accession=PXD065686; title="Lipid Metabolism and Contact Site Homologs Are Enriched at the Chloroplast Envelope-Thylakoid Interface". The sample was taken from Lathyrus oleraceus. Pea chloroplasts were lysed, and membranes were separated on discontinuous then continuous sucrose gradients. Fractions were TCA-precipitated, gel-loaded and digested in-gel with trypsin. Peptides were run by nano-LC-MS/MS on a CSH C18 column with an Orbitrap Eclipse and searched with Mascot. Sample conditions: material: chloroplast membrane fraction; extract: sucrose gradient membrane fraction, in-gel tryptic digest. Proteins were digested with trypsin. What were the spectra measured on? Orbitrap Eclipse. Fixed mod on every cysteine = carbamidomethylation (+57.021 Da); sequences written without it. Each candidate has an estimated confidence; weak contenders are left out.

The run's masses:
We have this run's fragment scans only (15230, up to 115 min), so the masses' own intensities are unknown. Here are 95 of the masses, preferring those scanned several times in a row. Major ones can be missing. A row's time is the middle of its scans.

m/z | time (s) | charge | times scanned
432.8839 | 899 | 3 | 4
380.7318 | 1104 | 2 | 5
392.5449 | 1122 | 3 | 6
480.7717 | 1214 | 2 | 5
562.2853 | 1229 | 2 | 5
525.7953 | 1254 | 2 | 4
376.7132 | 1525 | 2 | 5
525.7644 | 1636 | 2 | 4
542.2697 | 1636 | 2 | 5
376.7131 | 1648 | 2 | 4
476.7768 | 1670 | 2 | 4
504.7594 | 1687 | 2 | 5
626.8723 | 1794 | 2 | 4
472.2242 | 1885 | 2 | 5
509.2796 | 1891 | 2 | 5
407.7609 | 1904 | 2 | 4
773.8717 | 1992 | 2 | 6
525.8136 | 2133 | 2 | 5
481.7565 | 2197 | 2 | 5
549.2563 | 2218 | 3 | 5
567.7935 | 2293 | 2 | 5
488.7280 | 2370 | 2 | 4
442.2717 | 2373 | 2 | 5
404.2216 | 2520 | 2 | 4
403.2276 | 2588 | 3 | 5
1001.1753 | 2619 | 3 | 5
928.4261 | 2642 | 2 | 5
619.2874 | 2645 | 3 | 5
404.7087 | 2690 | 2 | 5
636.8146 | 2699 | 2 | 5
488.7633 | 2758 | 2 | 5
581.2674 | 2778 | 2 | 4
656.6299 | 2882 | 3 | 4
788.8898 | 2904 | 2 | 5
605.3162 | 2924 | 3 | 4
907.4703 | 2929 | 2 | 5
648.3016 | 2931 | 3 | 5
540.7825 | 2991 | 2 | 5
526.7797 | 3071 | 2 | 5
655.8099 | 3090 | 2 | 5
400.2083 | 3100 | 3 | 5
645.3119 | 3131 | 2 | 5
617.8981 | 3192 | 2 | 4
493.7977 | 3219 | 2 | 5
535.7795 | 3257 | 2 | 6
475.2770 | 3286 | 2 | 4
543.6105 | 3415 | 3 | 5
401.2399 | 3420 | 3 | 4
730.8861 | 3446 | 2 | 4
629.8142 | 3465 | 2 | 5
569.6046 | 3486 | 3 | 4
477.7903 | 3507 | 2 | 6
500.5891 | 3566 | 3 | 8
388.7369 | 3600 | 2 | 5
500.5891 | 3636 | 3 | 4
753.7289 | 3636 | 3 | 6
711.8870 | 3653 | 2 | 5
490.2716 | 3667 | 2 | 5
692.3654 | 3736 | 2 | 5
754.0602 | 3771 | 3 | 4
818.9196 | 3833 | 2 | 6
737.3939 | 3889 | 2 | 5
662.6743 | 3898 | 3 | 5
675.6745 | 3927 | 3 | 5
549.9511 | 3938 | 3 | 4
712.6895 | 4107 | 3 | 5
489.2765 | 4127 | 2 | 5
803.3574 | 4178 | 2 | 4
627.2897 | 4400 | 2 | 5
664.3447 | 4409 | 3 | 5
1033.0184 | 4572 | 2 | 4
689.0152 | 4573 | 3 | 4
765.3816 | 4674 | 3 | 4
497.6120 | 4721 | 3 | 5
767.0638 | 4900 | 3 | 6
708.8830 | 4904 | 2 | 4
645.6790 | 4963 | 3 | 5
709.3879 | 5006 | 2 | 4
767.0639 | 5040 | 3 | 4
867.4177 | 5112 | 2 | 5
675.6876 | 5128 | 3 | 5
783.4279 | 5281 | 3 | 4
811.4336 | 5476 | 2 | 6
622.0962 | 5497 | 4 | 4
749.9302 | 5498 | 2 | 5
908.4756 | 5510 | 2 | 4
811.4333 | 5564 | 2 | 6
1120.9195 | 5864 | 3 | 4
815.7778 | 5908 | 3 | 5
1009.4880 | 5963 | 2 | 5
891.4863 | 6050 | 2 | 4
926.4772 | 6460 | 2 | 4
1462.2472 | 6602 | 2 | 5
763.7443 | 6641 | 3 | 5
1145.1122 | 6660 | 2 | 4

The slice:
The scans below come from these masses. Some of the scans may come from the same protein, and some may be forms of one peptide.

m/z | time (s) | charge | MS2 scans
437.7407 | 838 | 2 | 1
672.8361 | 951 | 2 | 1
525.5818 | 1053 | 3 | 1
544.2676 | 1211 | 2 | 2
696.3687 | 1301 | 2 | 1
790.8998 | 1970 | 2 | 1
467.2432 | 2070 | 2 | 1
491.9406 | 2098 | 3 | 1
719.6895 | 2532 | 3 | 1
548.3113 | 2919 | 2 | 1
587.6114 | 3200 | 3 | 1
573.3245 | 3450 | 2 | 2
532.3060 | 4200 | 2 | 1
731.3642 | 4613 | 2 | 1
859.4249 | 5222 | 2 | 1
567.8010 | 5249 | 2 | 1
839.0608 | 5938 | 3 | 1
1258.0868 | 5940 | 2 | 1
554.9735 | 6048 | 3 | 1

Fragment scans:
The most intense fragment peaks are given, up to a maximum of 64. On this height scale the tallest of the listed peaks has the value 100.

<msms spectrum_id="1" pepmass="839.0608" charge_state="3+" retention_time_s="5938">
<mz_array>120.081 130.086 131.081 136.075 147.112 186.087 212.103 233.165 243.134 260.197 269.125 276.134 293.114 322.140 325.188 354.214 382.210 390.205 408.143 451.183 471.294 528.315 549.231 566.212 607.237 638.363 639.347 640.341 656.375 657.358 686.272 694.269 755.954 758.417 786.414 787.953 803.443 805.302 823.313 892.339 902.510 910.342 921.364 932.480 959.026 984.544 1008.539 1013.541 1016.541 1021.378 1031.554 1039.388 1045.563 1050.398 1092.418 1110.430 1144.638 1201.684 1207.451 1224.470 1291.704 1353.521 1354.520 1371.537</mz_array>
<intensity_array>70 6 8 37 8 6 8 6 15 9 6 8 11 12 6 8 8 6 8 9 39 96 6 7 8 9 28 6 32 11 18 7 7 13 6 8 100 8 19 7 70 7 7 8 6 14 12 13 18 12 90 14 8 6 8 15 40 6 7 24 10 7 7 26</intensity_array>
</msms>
Potential peptides:
  SAYEDQESEANFLEVFQGPNLK (99%)
From: Major facilitator superfamily (MFS) profile domain-containing protein (KIW84_075686, A0A9D4VW02)
Ions assigned:
803.44: y7
528.32: y5
1031.55: y9
902.51: y8
120.08: immonium F
1144.64: y10
471.29: y4
136.08: immonium Y
656.38: y6
639.35: y6-NH3
1371.54: b12
1224.47: b11
823.31: b7
243.13: int. LE
1110.43: b10
1039.39: b9
1013.54: y9-H2O
1021.38: b9-H2O
322.14: b3
293.11: int. YE
1291.70: y11
260.20: y2
451.18: b4
147.11: y1
1092.42: b10-H2O
276.13: int. FQ
131.08: a2
212.10: int. PN
408.14: int. YED
805.30: b7-H2O
382.21: int. GPNL
1354.52: b12-NH3
566.21: b5
1207.45: b11-NH3
910.34: b8
694.27: b6
1353.52: b12-H2O
892.34: b8-H2O
390.21: int. FLE
325.19: int. PNL
269.13: int. GPN
786.41: y7-NH3
130.09: y1-NH3
186.09: int. AN

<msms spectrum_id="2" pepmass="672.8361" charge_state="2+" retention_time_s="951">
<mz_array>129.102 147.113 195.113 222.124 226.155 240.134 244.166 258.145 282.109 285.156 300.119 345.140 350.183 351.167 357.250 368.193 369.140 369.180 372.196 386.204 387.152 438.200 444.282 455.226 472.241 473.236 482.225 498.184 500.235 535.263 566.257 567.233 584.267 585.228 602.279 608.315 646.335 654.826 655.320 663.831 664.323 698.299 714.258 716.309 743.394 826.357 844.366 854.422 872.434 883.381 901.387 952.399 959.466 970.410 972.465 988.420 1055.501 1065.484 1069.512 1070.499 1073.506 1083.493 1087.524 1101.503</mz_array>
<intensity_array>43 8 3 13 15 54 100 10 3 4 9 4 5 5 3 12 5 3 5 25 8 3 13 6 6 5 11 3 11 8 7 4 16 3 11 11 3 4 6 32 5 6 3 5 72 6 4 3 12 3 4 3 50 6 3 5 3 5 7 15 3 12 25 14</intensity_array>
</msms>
Potential peptides:
  EKQSEPSDSIPK (99%)
From: Protein LOW PSII ACCUMULATION 2, chloroplastic (KIW84_074774, A0A9D4ZYK2)
Ions assigned:
244.17: y2
743.39: y7
240.13: b2-H2O
959.47: y9
129.10: y1-H2O
663.83: precursor-H2O++
1087.52: y10
386.20: b3
584.27: b5-H2O
1070.50: y10-NH3
226.16: y2-H2O
1101.50: b10
444.28: y4
872.43: y8
1083.49: b10-H2O
368.19: b3-H2O
500.24: int. PSDSI
602.28: b5
608.32: y11++
258.15: b2
300.12: int. PSD
535.26: y10-H2O++
147.11: y1
387.15: int. PSDS
1069.51: y10-H2O
970.41: b9-H2O
455.23: b4-H2O
372.20: y7++
473.24: b4
664.32: precursor-NH3++
988.42: b9
901.39: b8
345.14: int. QSE
646.34: y6
282.11: int. PSD-H2O
883.38: b8-H2O
854.42: y8-H2O
369.18: b3-NH3
357.25: y3
1073.51: a10

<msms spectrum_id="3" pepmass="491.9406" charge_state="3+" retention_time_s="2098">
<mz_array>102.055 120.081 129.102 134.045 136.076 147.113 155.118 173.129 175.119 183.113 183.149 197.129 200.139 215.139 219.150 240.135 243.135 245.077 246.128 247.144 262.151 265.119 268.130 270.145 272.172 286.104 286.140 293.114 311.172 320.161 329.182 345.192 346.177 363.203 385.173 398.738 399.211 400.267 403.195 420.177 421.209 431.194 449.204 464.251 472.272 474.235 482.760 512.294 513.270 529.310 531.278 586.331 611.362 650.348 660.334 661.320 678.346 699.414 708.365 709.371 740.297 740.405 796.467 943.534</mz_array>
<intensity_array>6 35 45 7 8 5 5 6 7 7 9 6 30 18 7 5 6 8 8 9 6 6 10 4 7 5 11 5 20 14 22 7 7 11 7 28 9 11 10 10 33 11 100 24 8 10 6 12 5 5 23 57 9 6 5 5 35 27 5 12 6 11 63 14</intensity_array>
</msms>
Potential peptides:
  KN(deam)STVFPLGEKPR (95%)
From: Uncharacterized protein (KIW84_055685, A0A9D4WZ95)
Ions assigned:
796.47: y7
586.33: y5
678.35: b6
120.08: immonium F
398.74: y7++
699.41: y6
464.25: b9-H2O++
531.28: b5
943.53: y8
400.27: y3
472.27: y8++
175.12: y1
272.17: y2
650.35: b12++
102.06: immonium E
529.31: y4
661.32: b6-NH3
513.27: b5-H2O
660.33: b6-H2O

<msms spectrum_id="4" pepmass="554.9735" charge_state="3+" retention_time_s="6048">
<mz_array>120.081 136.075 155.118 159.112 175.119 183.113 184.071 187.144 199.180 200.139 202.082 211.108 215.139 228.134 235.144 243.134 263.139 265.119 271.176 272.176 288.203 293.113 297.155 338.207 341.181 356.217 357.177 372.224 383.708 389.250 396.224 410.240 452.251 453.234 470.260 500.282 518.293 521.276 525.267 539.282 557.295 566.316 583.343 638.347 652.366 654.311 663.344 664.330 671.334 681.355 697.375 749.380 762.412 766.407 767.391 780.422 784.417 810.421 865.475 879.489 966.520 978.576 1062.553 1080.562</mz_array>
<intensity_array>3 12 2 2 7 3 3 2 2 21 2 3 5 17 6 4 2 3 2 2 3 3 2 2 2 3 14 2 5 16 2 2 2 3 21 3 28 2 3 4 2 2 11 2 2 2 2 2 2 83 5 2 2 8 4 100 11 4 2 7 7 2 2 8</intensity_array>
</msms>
Potential peptides:
  NLELINSVVYETLR (99%)
From: Uncharacterized protein (KIW84_057316, A0A9D5ANP0)
Ions assigned:
780.42: y6
681.36: y5
518.29: y4
470.26: b4
200.14: a2
228.13: b2
389.25: y3
357.18: b3
136.08: immonium Y
784.42: b7
583.34: b5
1080.56: y9
766.41: b7-H2O
175.12: y1
879.49: y7
966.52: y8
235.14: int. VY-CO
215.14: int. TL
243.13: int. LE
767.39: b7-NH3
453.23: b4-NH3
500.28: y4-H2O
356.22: int. LEL
288.20: y2
293.11: int. YE
184.07: int. NS-H2O
265.12: int. YE-CO
211.11: b2-NH3
372.22: y3-NH3
663.34: y5-H2O
341.18: y5++
762.41: y6-H2O
263.14: int. VY
202.08: int. NS
271.18: y2-NH3
566.32: b5-NH3
865.48: b8-H2O
452.25: b4-H2O
664.33: y5-NH3
1062.55: y9-H2O
187.14: int. TL-CO
338.21: int. LEL-H2O

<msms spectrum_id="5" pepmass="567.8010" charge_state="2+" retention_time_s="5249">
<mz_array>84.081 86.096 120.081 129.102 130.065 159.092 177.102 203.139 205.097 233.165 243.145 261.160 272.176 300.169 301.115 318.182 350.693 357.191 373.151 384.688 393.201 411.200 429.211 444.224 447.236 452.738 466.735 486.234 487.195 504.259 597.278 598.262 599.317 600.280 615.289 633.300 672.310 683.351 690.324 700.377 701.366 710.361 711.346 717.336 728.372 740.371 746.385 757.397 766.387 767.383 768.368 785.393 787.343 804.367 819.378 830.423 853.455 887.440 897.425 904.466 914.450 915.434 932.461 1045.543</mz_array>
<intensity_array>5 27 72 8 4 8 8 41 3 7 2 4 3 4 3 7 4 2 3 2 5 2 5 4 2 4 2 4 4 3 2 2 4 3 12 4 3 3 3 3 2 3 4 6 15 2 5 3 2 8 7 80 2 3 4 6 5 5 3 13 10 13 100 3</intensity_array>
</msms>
Potential peptides:
  KNGEWLGFLA (99%)
From: Protein PROTON GRADIENT REGULATION 5 (KIW84_063419, A0A9D5A785)
Ions assigned:
932.46: b8
785.39: b7
120.08: immonium F
203.14: y2
86.10: immonium L/I
728.37: b6
904.47: a8
915.43: b8-NH3
615.29: b5
914.45: b8-H2O
177.10: int. GF-CO
767.38: b7-H2O
159.09: immonium W
233.17: int. FL-CO
318.18: int. LGF
768.37: b7-NH3
429.21: b4
393.20: b7++
84.08: immonium K-NH3
486.23: int. GEWL
487.20: int. NGEW
261.16: int. FL
300.17: b3
711.35: b6-NH3
1045.54: b9
205.10: int. GF
301.12: int. NGE
700.38: a6
757.40: a7
373.15: int. GEW
710.36: b6-H2O
504.26: int. WLGF
597.28: b5-H2O
384.69: b7-NH3++
466.74: b8++
411.20: b4-H2O
357.19: int. WLG
243.15: b2
598.26: b5-NH3

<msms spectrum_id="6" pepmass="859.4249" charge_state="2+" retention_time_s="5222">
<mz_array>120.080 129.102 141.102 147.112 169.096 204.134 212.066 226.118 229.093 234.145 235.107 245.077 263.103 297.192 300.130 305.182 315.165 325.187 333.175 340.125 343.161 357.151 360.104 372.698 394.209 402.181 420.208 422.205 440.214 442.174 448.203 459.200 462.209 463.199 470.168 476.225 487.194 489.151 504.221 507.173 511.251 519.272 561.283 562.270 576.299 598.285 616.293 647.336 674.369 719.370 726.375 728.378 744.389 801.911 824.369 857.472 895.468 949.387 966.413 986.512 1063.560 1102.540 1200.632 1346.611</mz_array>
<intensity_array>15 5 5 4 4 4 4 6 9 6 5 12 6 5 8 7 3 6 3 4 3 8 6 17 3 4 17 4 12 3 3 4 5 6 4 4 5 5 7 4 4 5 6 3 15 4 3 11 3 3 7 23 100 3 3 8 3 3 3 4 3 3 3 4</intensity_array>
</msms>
Potential peptides:
  DFPGTHEFLLLDEGK (99%)
From: Sedoheptulose-1,7-bisphosphatase, chloroplastic (KIW84_053711, A0A9D4WVP7)
Ions assigned:
728.38: y13++
120.08: immonium F
561.28: y5
263.10: b2
235.11: a2
129.10: y1-H2O
204.13: y2
147.11: y1
448.20: y4
1200.63: y10
333.18: y3
719.37: y13-H2O++
801.91: y14++
1063.56: y9
315.17: y3-H2O
674.37: y6

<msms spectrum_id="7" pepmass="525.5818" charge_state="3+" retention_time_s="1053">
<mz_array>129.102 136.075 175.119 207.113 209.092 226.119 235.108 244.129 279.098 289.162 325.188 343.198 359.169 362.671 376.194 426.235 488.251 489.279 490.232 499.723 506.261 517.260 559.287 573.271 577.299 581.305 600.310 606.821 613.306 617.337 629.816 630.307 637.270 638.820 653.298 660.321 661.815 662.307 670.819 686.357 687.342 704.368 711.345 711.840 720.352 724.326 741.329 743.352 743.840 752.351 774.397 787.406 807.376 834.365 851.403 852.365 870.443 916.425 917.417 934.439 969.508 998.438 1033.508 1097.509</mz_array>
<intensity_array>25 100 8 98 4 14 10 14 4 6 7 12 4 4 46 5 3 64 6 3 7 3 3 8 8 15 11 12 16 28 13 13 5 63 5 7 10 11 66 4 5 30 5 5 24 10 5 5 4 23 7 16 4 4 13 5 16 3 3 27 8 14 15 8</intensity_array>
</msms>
Potential peptides:
  AYDKVM(ox)M(ox)SQLSNR (99%)
From: Uncharacterized protein (KIW84_030279, A0A9D5AZ73)
Ions assigned:
136.08: immonium Y
207.11: a2
670.82: y11++
489.28: y4
638.82: y11-CH4SO++
376.19: y3
704.37: y6
617.34: y5
934.44: y8-CH4SO
720.35: y12-CH4SO++
752.35: y12++
613.31: y10++
787.41: y7-CH4SO
581.31: y10-CH4SO++
1033.51: y9-CH4SO
244.13: int. DK
998.44: y8
851.40: y7
343.20: int. DKV
662.31: y11-NH3++
600.31: y5-NH3
235.11: b2
661.82: y11-H2O++
175.12: y1
1097.51: y9
577.30: b5
506.26: int. YDKV
490.23: int. DKVM(ox)
289.16: y2
687.34: y6-NH3
743.35: y12-H2O++
359.17: y3-NH3
686.36: y6-H2O
279.10: int. YD
743.84: y12-NH3++
807.38: b7-CH4SO
362.67: b6++
559.29: b5-H2O
499.72: y8++

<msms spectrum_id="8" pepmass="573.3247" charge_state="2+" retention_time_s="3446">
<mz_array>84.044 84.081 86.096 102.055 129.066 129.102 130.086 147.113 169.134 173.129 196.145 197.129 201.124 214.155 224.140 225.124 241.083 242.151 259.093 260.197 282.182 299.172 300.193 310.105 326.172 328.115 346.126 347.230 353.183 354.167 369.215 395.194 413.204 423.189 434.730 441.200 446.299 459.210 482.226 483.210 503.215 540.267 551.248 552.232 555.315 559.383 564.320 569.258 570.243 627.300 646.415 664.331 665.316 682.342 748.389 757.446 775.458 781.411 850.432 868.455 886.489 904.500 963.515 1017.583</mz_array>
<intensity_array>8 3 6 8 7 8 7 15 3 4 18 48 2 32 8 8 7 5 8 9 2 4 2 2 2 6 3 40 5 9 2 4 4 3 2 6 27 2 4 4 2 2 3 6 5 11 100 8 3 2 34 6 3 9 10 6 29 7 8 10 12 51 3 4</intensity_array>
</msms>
Potential peptides:
  QIEESIVSLK (99%)
From: Major facilitator superfamily (MFS) profile domain-containing protein (KIW84_075686, A0A9D4VW02)
Ions assigned:
564.32: precursor-H2O++
904.50: y8
347.23: y3
646.42: y6
214.16: a2
775.46: y7
446.30: y4
147.11: y1
886.49: y8-H2O
559.38: y5
260.20: y2
354.17: b3-NH3
682.34: b6-H2O
224.14: b2-H2O
259.09: int. EE
129.10: y1-H2O
84.04: immonium E-H2O
102.06: immonium E
225.12: b2-NH3
569.26: b5-H2O
781.41: b7-H2O
130.09: y1-NH3
241.08: int. EE-H2O
328.12: int. EES-H2O
86.10: immonium L/I
757.45: y7-H2O
242.15: b2
353.18: b3-H2O
173.13: int. SI-CO
1017.58: y9
483.21: b4-NH3
482.23: b4-H2O
570.24: b5-NH3
346.13: int. EES
84.08: immonium K-NH3
201.12: int. SI
459.21: int. IEES
300.19: int. SIV
282.18: int. SIV-H2O

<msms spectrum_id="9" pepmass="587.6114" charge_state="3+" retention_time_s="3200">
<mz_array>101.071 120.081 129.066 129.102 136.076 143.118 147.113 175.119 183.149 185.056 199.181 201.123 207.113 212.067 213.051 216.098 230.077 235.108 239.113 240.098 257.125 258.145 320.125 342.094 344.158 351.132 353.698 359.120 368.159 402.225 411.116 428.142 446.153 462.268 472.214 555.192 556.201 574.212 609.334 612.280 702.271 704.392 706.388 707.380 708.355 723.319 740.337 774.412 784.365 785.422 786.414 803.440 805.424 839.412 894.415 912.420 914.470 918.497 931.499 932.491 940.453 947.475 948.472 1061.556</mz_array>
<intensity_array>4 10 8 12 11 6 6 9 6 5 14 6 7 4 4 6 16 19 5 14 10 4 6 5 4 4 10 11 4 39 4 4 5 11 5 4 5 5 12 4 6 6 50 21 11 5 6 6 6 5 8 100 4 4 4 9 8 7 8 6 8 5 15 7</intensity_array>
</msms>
Potential peptides:
  DNESQQQQPPFSSLR (99%)
From: DUF7887 domain-containing protein (KIW84_040311, A0A9D4X6R6)
Ions assigned:
803.44: y7
706.39: y6
402.23: y7++
235.11: int. FS
230.08: b2
609.33: y5
462.27: y4
359.12: b3
120.08: immonium F
257.13: int. QQ
353.70: y6++
175.12: y1
931.50: y8
786.41: y7-NH3
914.47: y8-NH3
207.11: int. FS-CO
216.10: int. SQ
201.12: int. SL
702.27: b6
446.15: b4
574.21: b5
342.09: b3-NH3
556.20: b5-H2O
472.21: int. SQQQ
344.16: int. SQQ
213.05: b2-NH3
101.07: immonium Q
428.14: b4-H2O
212.07: b2-H2O

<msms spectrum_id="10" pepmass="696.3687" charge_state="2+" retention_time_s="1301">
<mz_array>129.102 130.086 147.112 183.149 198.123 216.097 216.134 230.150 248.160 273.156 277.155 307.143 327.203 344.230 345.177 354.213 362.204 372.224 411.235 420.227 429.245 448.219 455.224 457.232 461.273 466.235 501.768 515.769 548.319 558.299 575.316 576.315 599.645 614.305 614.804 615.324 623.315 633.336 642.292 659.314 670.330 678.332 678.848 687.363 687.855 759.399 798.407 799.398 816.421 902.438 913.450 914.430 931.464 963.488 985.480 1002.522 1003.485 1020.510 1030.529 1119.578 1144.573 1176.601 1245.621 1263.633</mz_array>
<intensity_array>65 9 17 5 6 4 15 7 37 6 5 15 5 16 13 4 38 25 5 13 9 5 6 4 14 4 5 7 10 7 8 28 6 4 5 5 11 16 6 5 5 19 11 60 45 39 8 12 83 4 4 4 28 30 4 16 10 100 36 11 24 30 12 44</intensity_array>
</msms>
Potential peptides:
  KSGVGFGPSNVNTK (99%)
From: Protein LOW PSII ACCUMULATION 2, chloroplastic (KIW84_074774, A0A9D4ZYK2)
Ions assigned:
1020.51: y10
816.42: y8
129.10: y1-H2O
687.36: precursor-H2O++
687.86: precursor-NH3++
1263.63: y13
759.40: y7
362.20: y3
248.16: y2
1030.53: b11
1176.60: y12
963.49: y9
931.46: b10
576.32: b6
372.22: b4
1144.57: b12
147.11: y1
633.34: b7
344.23: a4
216.13: b2
461.27: y4
345.18: y3-NH3
1245.62: b13
1119.58: y11
623.32: b13++
1003.49: y10-NH3
548.32: a6
130.09: y1-NH3
429.25: b5
575.32: y5
798.41: y8-H2O
558.30: b6-H2O
230.15: y2-H2O
515.77: b11++
198.12: b2-H2O
273.16: b3
615.32: b7-H2O
411.24: b5-H2O
614.80: b13-NH3++
466.24: b10++
354.21: b4-H2O
216.10: int. NT
614.31: b13-H2O++
457.23: b10-H2O++
914.43: b10-NH3
913.45: b10-H2O

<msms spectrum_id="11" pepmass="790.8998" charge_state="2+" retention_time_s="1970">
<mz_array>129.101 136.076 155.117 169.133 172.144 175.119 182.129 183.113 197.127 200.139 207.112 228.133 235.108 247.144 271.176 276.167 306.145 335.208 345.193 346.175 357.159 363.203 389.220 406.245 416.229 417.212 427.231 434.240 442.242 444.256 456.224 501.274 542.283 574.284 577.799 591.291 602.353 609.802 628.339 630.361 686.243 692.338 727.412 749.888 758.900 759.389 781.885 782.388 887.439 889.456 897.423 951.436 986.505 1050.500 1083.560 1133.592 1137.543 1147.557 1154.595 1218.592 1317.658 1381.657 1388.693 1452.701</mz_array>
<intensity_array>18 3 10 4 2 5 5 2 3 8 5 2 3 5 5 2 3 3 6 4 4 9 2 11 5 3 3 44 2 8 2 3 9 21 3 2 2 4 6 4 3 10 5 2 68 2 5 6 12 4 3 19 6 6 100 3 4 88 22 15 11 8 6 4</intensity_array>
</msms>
Potential peptides:
  KAYAPVCVTM(ox)PTAR (99%)
From: Photosystem II 5 kDa protein, chloroplastic (KIW84_074848, A0A9D4VSA9)
Ions assigned:
1083.56: y10-CH4SO
1147.56: y10
758.90: precursor-CH4SO++
434.24: b4
1154.60: y11-CH4SO
574.28: y10++
951.44: y8
1218.59: y11
887.44: y8-CH4SO
1317.66: y12-CH4SO
406.25: a4
692.34: y6
363.20: b3
542.28: y10-CH4SO++
444.26: y4
1381.66: y12
200.14: b2
345.19: b3-H2O
986.51: y9-CH4SO
1050.50: y9
782.39: precursor-NH3++
1388.69: y13-CH4SO
628.34: y6-CH4SO
207.11: int. AY-CO
727.41: y7-CH4SO
781.89: precursor-H2O++
175.12: y1
182.13: b2-H2O
416.23: b4-H2O
630.36: b6
609.80: y11++
357.16: int. PVC
169.13: int. PV-CO
1452.70: y13
346.18: b3-NH3
889.46: b8
1137.54: b10
417.21: b4-NH3
235.11: int. AY
306.15: int. AYA
335.21: a3
427.23: y4-NH3
577.80: y11-CH4SO++
136.08: immonium Y
197.13: int. PV
591.29: y5
183.11: b2-NH3
456.22: int. PVCV
172.14: a2

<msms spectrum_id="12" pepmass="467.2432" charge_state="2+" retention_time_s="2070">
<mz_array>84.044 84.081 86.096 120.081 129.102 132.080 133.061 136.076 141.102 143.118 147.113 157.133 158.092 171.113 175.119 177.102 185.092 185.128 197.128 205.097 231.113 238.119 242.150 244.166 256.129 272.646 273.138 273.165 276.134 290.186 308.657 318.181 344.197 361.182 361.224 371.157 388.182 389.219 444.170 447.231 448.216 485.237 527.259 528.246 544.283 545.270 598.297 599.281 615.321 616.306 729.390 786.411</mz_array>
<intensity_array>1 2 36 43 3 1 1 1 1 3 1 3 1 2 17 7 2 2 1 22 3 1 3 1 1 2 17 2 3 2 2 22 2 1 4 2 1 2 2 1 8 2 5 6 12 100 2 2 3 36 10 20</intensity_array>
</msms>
Potential peptides: none found
A peptide near this m/z would explain some peaks: FGLAPSANR, charge 2, m/z 466.75; its peaks: y1 175.12, b2 205.10, b3 318.18, b4 389.22, y4 447.23, y5 544.28, y6 615.32

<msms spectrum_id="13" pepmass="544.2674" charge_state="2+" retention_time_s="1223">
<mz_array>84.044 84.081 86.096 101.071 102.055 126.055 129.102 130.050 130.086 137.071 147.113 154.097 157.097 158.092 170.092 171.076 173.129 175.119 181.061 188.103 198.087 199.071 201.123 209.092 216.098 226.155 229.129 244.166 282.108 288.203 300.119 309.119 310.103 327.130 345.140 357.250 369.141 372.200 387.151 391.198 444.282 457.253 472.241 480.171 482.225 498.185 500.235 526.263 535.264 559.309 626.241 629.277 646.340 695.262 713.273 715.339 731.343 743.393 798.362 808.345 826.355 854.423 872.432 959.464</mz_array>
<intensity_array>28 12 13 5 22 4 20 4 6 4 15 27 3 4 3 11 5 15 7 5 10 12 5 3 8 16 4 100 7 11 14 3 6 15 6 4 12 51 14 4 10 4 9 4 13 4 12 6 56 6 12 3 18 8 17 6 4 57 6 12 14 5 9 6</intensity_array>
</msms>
Compared with scan 2, the neutral mass is about 257.14 Da lighter. Shared peaks include scan 2's y2, y3, y4, y6, y7, y7++, y8 and y9. Moved by the same mass: that scan's b4 to 216.10 (b2 here), b5 to 345.14 (b3 here).
Potential peptides:
  QSEPSDSIPK (99%)
From: Protein LOW PSII ACCUMULATION 2, chloroplastic (KIW84_074774, A0A9D4ZYK2)
Ions assigned:
244.17: y2
743.39: y7
535.26: precursor-H2O++
372.20: y7++
84.04: immonium E-H2O
102.06: immonium E
129.10: y1-H2O
646.34: y6
713.27: b7-H2O
226.16: y2-H2O
147.11: y1
327.13: b3-H2O
300.12: int. PSD
387.15: int. PSDS
826.36: b8-H2O
86.10: immonium L/I
500.24: int. PSDSI
84.08: immonium K-NH3
626.24: b6-H2O
199.07: b2-NH3
444.28: y4
198.09: b2-H2O
872.43: y8
216.10: b2
282.11: int. PSD-H2O
959.46: y9
130.09: y1-NH3
345.14: b3
559.31: y5
188.10: a2
201.12: int. SI
173.13: int. SI-CO
101.07: a1
854.42: y8-H2O
357.25: y3

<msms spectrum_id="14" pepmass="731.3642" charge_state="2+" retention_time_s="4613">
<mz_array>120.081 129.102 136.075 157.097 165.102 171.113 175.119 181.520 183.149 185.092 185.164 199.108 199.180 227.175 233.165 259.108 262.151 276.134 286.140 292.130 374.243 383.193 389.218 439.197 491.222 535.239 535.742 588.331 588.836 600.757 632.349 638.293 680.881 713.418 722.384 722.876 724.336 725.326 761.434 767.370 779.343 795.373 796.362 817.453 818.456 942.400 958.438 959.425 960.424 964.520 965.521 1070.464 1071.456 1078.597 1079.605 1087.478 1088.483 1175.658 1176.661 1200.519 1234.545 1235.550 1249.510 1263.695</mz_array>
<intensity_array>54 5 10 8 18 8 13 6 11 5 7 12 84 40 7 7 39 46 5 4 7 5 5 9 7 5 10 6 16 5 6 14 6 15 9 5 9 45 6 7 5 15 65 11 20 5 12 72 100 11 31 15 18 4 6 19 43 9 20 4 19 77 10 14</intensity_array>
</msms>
Potential peptides: unidentified

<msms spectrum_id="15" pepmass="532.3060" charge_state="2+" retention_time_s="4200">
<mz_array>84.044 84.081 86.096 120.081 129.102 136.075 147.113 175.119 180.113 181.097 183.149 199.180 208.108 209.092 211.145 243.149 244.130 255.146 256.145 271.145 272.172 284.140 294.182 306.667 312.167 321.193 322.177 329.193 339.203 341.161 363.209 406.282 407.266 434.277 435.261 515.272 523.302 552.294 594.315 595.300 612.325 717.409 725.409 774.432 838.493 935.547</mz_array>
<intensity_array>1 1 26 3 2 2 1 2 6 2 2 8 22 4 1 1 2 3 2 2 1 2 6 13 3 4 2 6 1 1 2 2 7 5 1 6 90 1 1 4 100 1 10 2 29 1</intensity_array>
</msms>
Potential peptides:
  QPIIPWGPR (99%)
From: Uncharacterized protein (KIW84_030279, A0A9D5AZ73)
Ions assigned:
612.33: y5
523.30: precursor-H2O++
838.49: y7
86.10: immonium L/I
208.11: b2-H2O
306.67: y5++
725.41: y6
515.27: y4
329.19: y3
434.28: b4-H2O
595.30: y5-NH3
321.19: b3-H2O
209.09: b2-NH3
312.17: y3-NH3
255.15: y2-NH3
175.12: y1
284.14: int. PW
256.15: int. PW-CO
363.21: y6++
183.15: int. PI-CO
322.18: b3-NH3
774.43: b7-H2O
935.55: y8
272.17: y2
339.20: b3
211.15: int. PI
84.04: immonium Q-NH3
717.41: b6-H2O
341.16: int. PWG
435.26: b4-NH3

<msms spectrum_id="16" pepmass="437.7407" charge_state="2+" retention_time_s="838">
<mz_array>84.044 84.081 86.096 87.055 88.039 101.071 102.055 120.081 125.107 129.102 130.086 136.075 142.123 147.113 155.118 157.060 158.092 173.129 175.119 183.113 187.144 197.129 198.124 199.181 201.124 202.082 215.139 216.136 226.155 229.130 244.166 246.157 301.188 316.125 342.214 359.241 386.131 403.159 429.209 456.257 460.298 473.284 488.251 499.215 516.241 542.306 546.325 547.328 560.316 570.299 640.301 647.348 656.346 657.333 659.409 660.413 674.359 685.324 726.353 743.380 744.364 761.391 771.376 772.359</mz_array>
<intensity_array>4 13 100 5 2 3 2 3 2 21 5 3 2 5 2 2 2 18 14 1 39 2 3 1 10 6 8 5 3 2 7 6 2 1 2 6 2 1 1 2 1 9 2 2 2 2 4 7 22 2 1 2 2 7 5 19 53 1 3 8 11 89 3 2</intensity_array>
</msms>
Potential peptides:
  ISNSNLAR (99%)
From: DUF7887 domain-containing protein (KIW84_040311, A0A9D4X6R6)
Ions assigned:
86.10: immonium L/I
761.39: y7
674.36: y6
560.32: y5
173.13: a2
175.12: y1
744.36: y7-NH3
201.12: b2
473.28: y4
743.38: y7-H2O
657.33: y6-NH3
246.16: y2
359.24: y3
202.08: int. SN
87.06: immonium N
456.26: y4-NH3
656.35: y6-H2O
229.13: y2-NH3
158.09: y1-NH3
342.21: y3-NH3
488.25: a5
499.22: b5-NH3
516.24: b5
542.31: y5-H2O
183.11: b2-H2O
403.16: int. SNSN
316.13: int. NSN
429.21: int. NSNL

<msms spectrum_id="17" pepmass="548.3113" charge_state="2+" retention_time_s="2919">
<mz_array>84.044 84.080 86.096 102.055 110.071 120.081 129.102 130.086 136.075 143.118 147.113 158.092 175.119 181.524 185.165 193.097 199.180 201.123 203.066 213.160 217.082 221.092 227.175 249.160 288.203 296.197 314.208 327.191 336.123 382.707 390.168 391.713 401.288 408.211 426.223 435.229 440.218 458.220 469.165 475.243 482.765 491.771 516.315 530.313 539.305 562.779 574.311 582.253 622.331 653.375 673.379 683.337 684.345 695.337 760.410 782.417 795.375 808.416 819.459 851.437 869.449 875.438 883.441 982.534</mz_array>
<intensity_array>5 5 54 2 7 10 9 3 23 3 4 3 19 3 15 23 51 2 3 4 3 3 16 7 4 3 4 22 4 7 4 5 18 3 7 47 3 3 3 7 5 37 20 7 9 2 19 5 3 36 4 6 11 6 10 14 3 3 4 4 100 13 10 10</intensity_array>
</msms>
Potential peptides:
  LLSEHDLLR (99%)
From: Ubiquitin-like protease family profile domain-containing protein (KIW84_061068, A0A9D4W1D4)
Ions assigned:
869.45: y7
86.10: immonium L/I
199.18: a2
435.23: y7++
491.77: y8++
653.38: y5
327.19: y5++
516.32: y4
175.12: y1
401.29: y3
227.18: b2
782.42: y6
982.53: y8
539.31: precursor-H2O++
382.71: y6-H2O++
110.07: immonium H
426.22: y7-H2O++
695.34: b6
482.77: y8-H2O++
391.71: y6++
84.04: immonium E-H2O
288.20: y2
851.44: y7-H2O
314.21: b3
808.42: b7
296.20: b3-H2O
158.09: y1-NH3
217.08: int. SE
102.06: immonium E
201.12: int. LS

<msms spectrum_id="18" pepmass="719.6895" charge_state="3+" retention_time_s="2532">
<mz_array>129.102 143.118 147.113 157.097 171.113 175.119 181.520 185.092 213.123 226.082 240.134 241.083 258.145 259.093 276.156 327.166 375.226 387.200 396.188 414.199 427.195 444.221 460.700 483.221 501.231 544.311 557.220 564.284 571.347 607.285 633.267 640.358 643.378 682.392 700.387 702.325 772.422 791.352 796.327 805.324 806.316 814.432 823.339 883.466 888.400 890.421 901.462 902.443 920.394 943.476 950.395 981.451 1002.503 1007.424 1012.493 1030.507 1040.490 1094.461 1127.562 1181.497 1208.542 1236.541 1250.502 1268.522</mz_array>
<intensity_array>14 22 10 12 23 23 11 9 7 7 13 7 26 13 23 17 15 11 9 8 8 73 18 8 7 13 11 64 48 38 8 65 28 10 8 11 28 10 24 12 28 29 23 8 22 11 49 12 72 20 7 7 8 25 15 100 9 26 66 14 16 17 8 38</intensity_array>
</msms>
Potential peptides:
  KASLGSVEEEPSENEPVVEK (99%)
From: Fructokinase-like 2 (KIW84_023860, A0A9D4YIK8)
Ions assigned:
1030.51: b10
1127.56: b11
564.28: b11++
901.46: b9
571.35: y5
814.43: y7
643.38: b7
772.42: b8
258.15: y2-H2O
276.16: y2
943.48: y8
375.23: y3
1012.49: b10-H2O
129.10: y1-H2O
544.31: b6
557.22: int. PSENE
147.11: y1
700.39: y6

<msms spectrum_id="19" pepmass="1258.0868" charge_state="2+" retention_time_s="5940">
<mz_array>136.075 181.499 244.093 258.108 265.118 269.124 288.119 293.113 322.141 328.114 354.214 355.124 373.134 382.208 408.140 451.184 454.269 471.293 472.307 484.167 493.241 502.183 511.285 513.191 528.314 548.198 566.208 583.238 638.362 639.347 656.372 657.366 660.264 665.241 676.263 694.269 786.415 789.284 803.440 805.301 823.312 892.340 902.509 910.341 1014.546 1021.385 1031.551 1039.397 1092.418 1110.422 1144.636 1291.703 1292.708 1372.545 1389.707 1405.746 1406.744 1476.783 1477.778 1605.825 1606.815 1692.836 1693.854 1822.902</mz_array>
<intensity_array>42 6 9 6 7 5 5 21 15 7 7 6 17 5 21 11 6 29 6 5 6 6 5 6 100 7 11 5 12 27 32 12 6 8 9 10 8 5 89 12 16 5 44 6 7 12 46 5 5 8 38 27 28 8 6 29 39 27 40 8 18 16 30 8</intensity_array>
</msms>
The same neutral mass as scan 1, at another charge and at about the same time. Recurring here: scan 1's y4, y5, y6, y7, y8, y9, y10 and y11.
Potential peptides:
  SAYEDQESEANFLEVFQGPNLK (99%)
From: Major facilitator superfamily (MFS) profile domain-containing protein (KIW84_075686, A0A9D4VW02)
Ions assigned:
528.31: y5
803.44: y7
1031.55: y9
902.51: y8
136.08: immonium Y
1477.78: y13 iso1
1406.74: y12 iso1
1144.64: y10
656.37: y6
471.29: y4
1405.75: y12
1292.71: y11 iso1
1476.78: y13
1291.70: y11
639.35: y6-NH3
408.14: int. YED
293.11: int. YE
373.13: int. EDQ
823.31: b7
322.14: b3
805.30: b7-H2O
566.21: b5
451.18: b4
694.27: b6
676.26: b6-H2O
244.09: int. DQ
1605.83: y14
1110.42: b10
786.42: y7-NH3
548.20: b5-H2O
265.12: int. YE-CO
355.12: int. EDQ-H2O
910.34: b8
258.11: int. QE
454.27: y4-NH3
288.12: int. SEA
269.12: int. GPN
382.21: int. GPNL
511.29: y5-NH3
1092.42: b10-H2O

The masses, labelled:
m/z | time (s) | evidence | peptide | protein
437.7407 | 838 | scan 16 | ISNSNLAR | DUF7887 domain-containing protein (A0A9D4X6R6)
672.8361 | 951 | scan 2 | EKQSEPSDSIPK | Protein LOW PSII ACCUMULATION 2, chloroplastic (A0A9D4ZYK2)
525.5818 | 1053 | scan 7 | AYDKVM(ox)M(ox)SQLSNR | Uncharacterized protein (A0A9D5AZ73)
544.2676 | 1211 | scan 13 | QSEPSDSIPK | Protein LOW PSII ACCUMULATION 2, chloroplastic (A0A9D4ZYK2)
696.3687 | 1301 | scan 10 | KSGVGFGPSNVNTK | Protein LOW PSII ACCUMULATION 2, chloroplastic (A0A9D4ZYK2)
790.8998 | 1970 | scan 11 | KAYAPVCVTM(ox)PTAR | Photosystem II 5 kDa protein, chloroplastic (A0A9D4VSA9)
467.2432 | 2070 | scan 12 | unknown | -
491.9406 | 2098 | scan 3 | KN(deam)STVFPLGEKPR | Uncharacterized protein (A0A9D4WZ95)
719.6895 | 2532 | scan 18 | KASLGSVEEEPSENEPVVEK | Fructokinase-like 2 (A0A9D4YIK8)
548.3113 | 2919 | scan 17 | LLSEHDLLR | Ubiquitin-like protease family profile domain-containing protein (A0A9D4W1D4)
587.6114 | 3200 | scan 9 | DNESQQQQPPFSSLR | DUF7887 domain-containing protein (A0A9D4X6R6)
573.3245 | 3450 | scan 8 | QIEESIVSLK | Major facilitator superfamily (MFS) profile domain-containing protein (A0A9D4VW02)
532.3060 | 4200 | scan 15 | QPIIPWGPR | Uncharacterized protein (A0A9D5AZ73)
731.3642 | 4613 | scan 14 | unknown | -
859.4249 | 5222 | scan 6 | DFPGTHEFLLLDEGK | Sedoheptulose-1,7-bisphosphatase, chloroplastic (A0A9D4WVP7)
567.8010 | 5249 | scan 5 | KNGEWLGFLA | Protein PROTON GRADIENT REGULATION 5 (A0A9D5A785)
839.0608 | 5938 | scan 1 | SAYEDQESEANFLEVFQGPNLK | Major facilitator superfamily (MFS) profile domain-containing protein (A0A9D4VW02)
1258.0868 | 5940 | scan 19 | SAYEDQESEANFLEVFQGPNLK | Major facilitator superfamily (MFS) profile domain-containing protein (A0A9D4VW02)
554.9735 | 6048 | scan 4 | NLELINSVVYETLR | Uncharacterized protein (A0A9D5ANP0)

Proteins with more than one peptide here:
- Scans 1, 8 and 19: 2 peptides of Major facilitator superfamily (MFS) profile domain-containing protein (KIW84_075686, A0A9D4VW02). These scans cover residues 321-352 of its 552 residues.
- Scans 2, 10 and 13: 3 peptides of Protein LOW PSII ACCUMULATION 2, chloroplastic (KIW84_074774, A0A9D4ZYK2). These scans cover residues 29-54 of its 170 residues.
- Scans 7 and 15: 2 peptides of Uncharacterized protein (KIW84_030279, A0A9D5AZ73). These scans cover residues 169-181 and 202-210 of its 347 residues.
- Scans 9 and 16: 2 peptides of DUF7887 domain-containing protein (KIW84_040311, A0A9D4X6R6). These scans cover residues 32-54 of its 111 residues.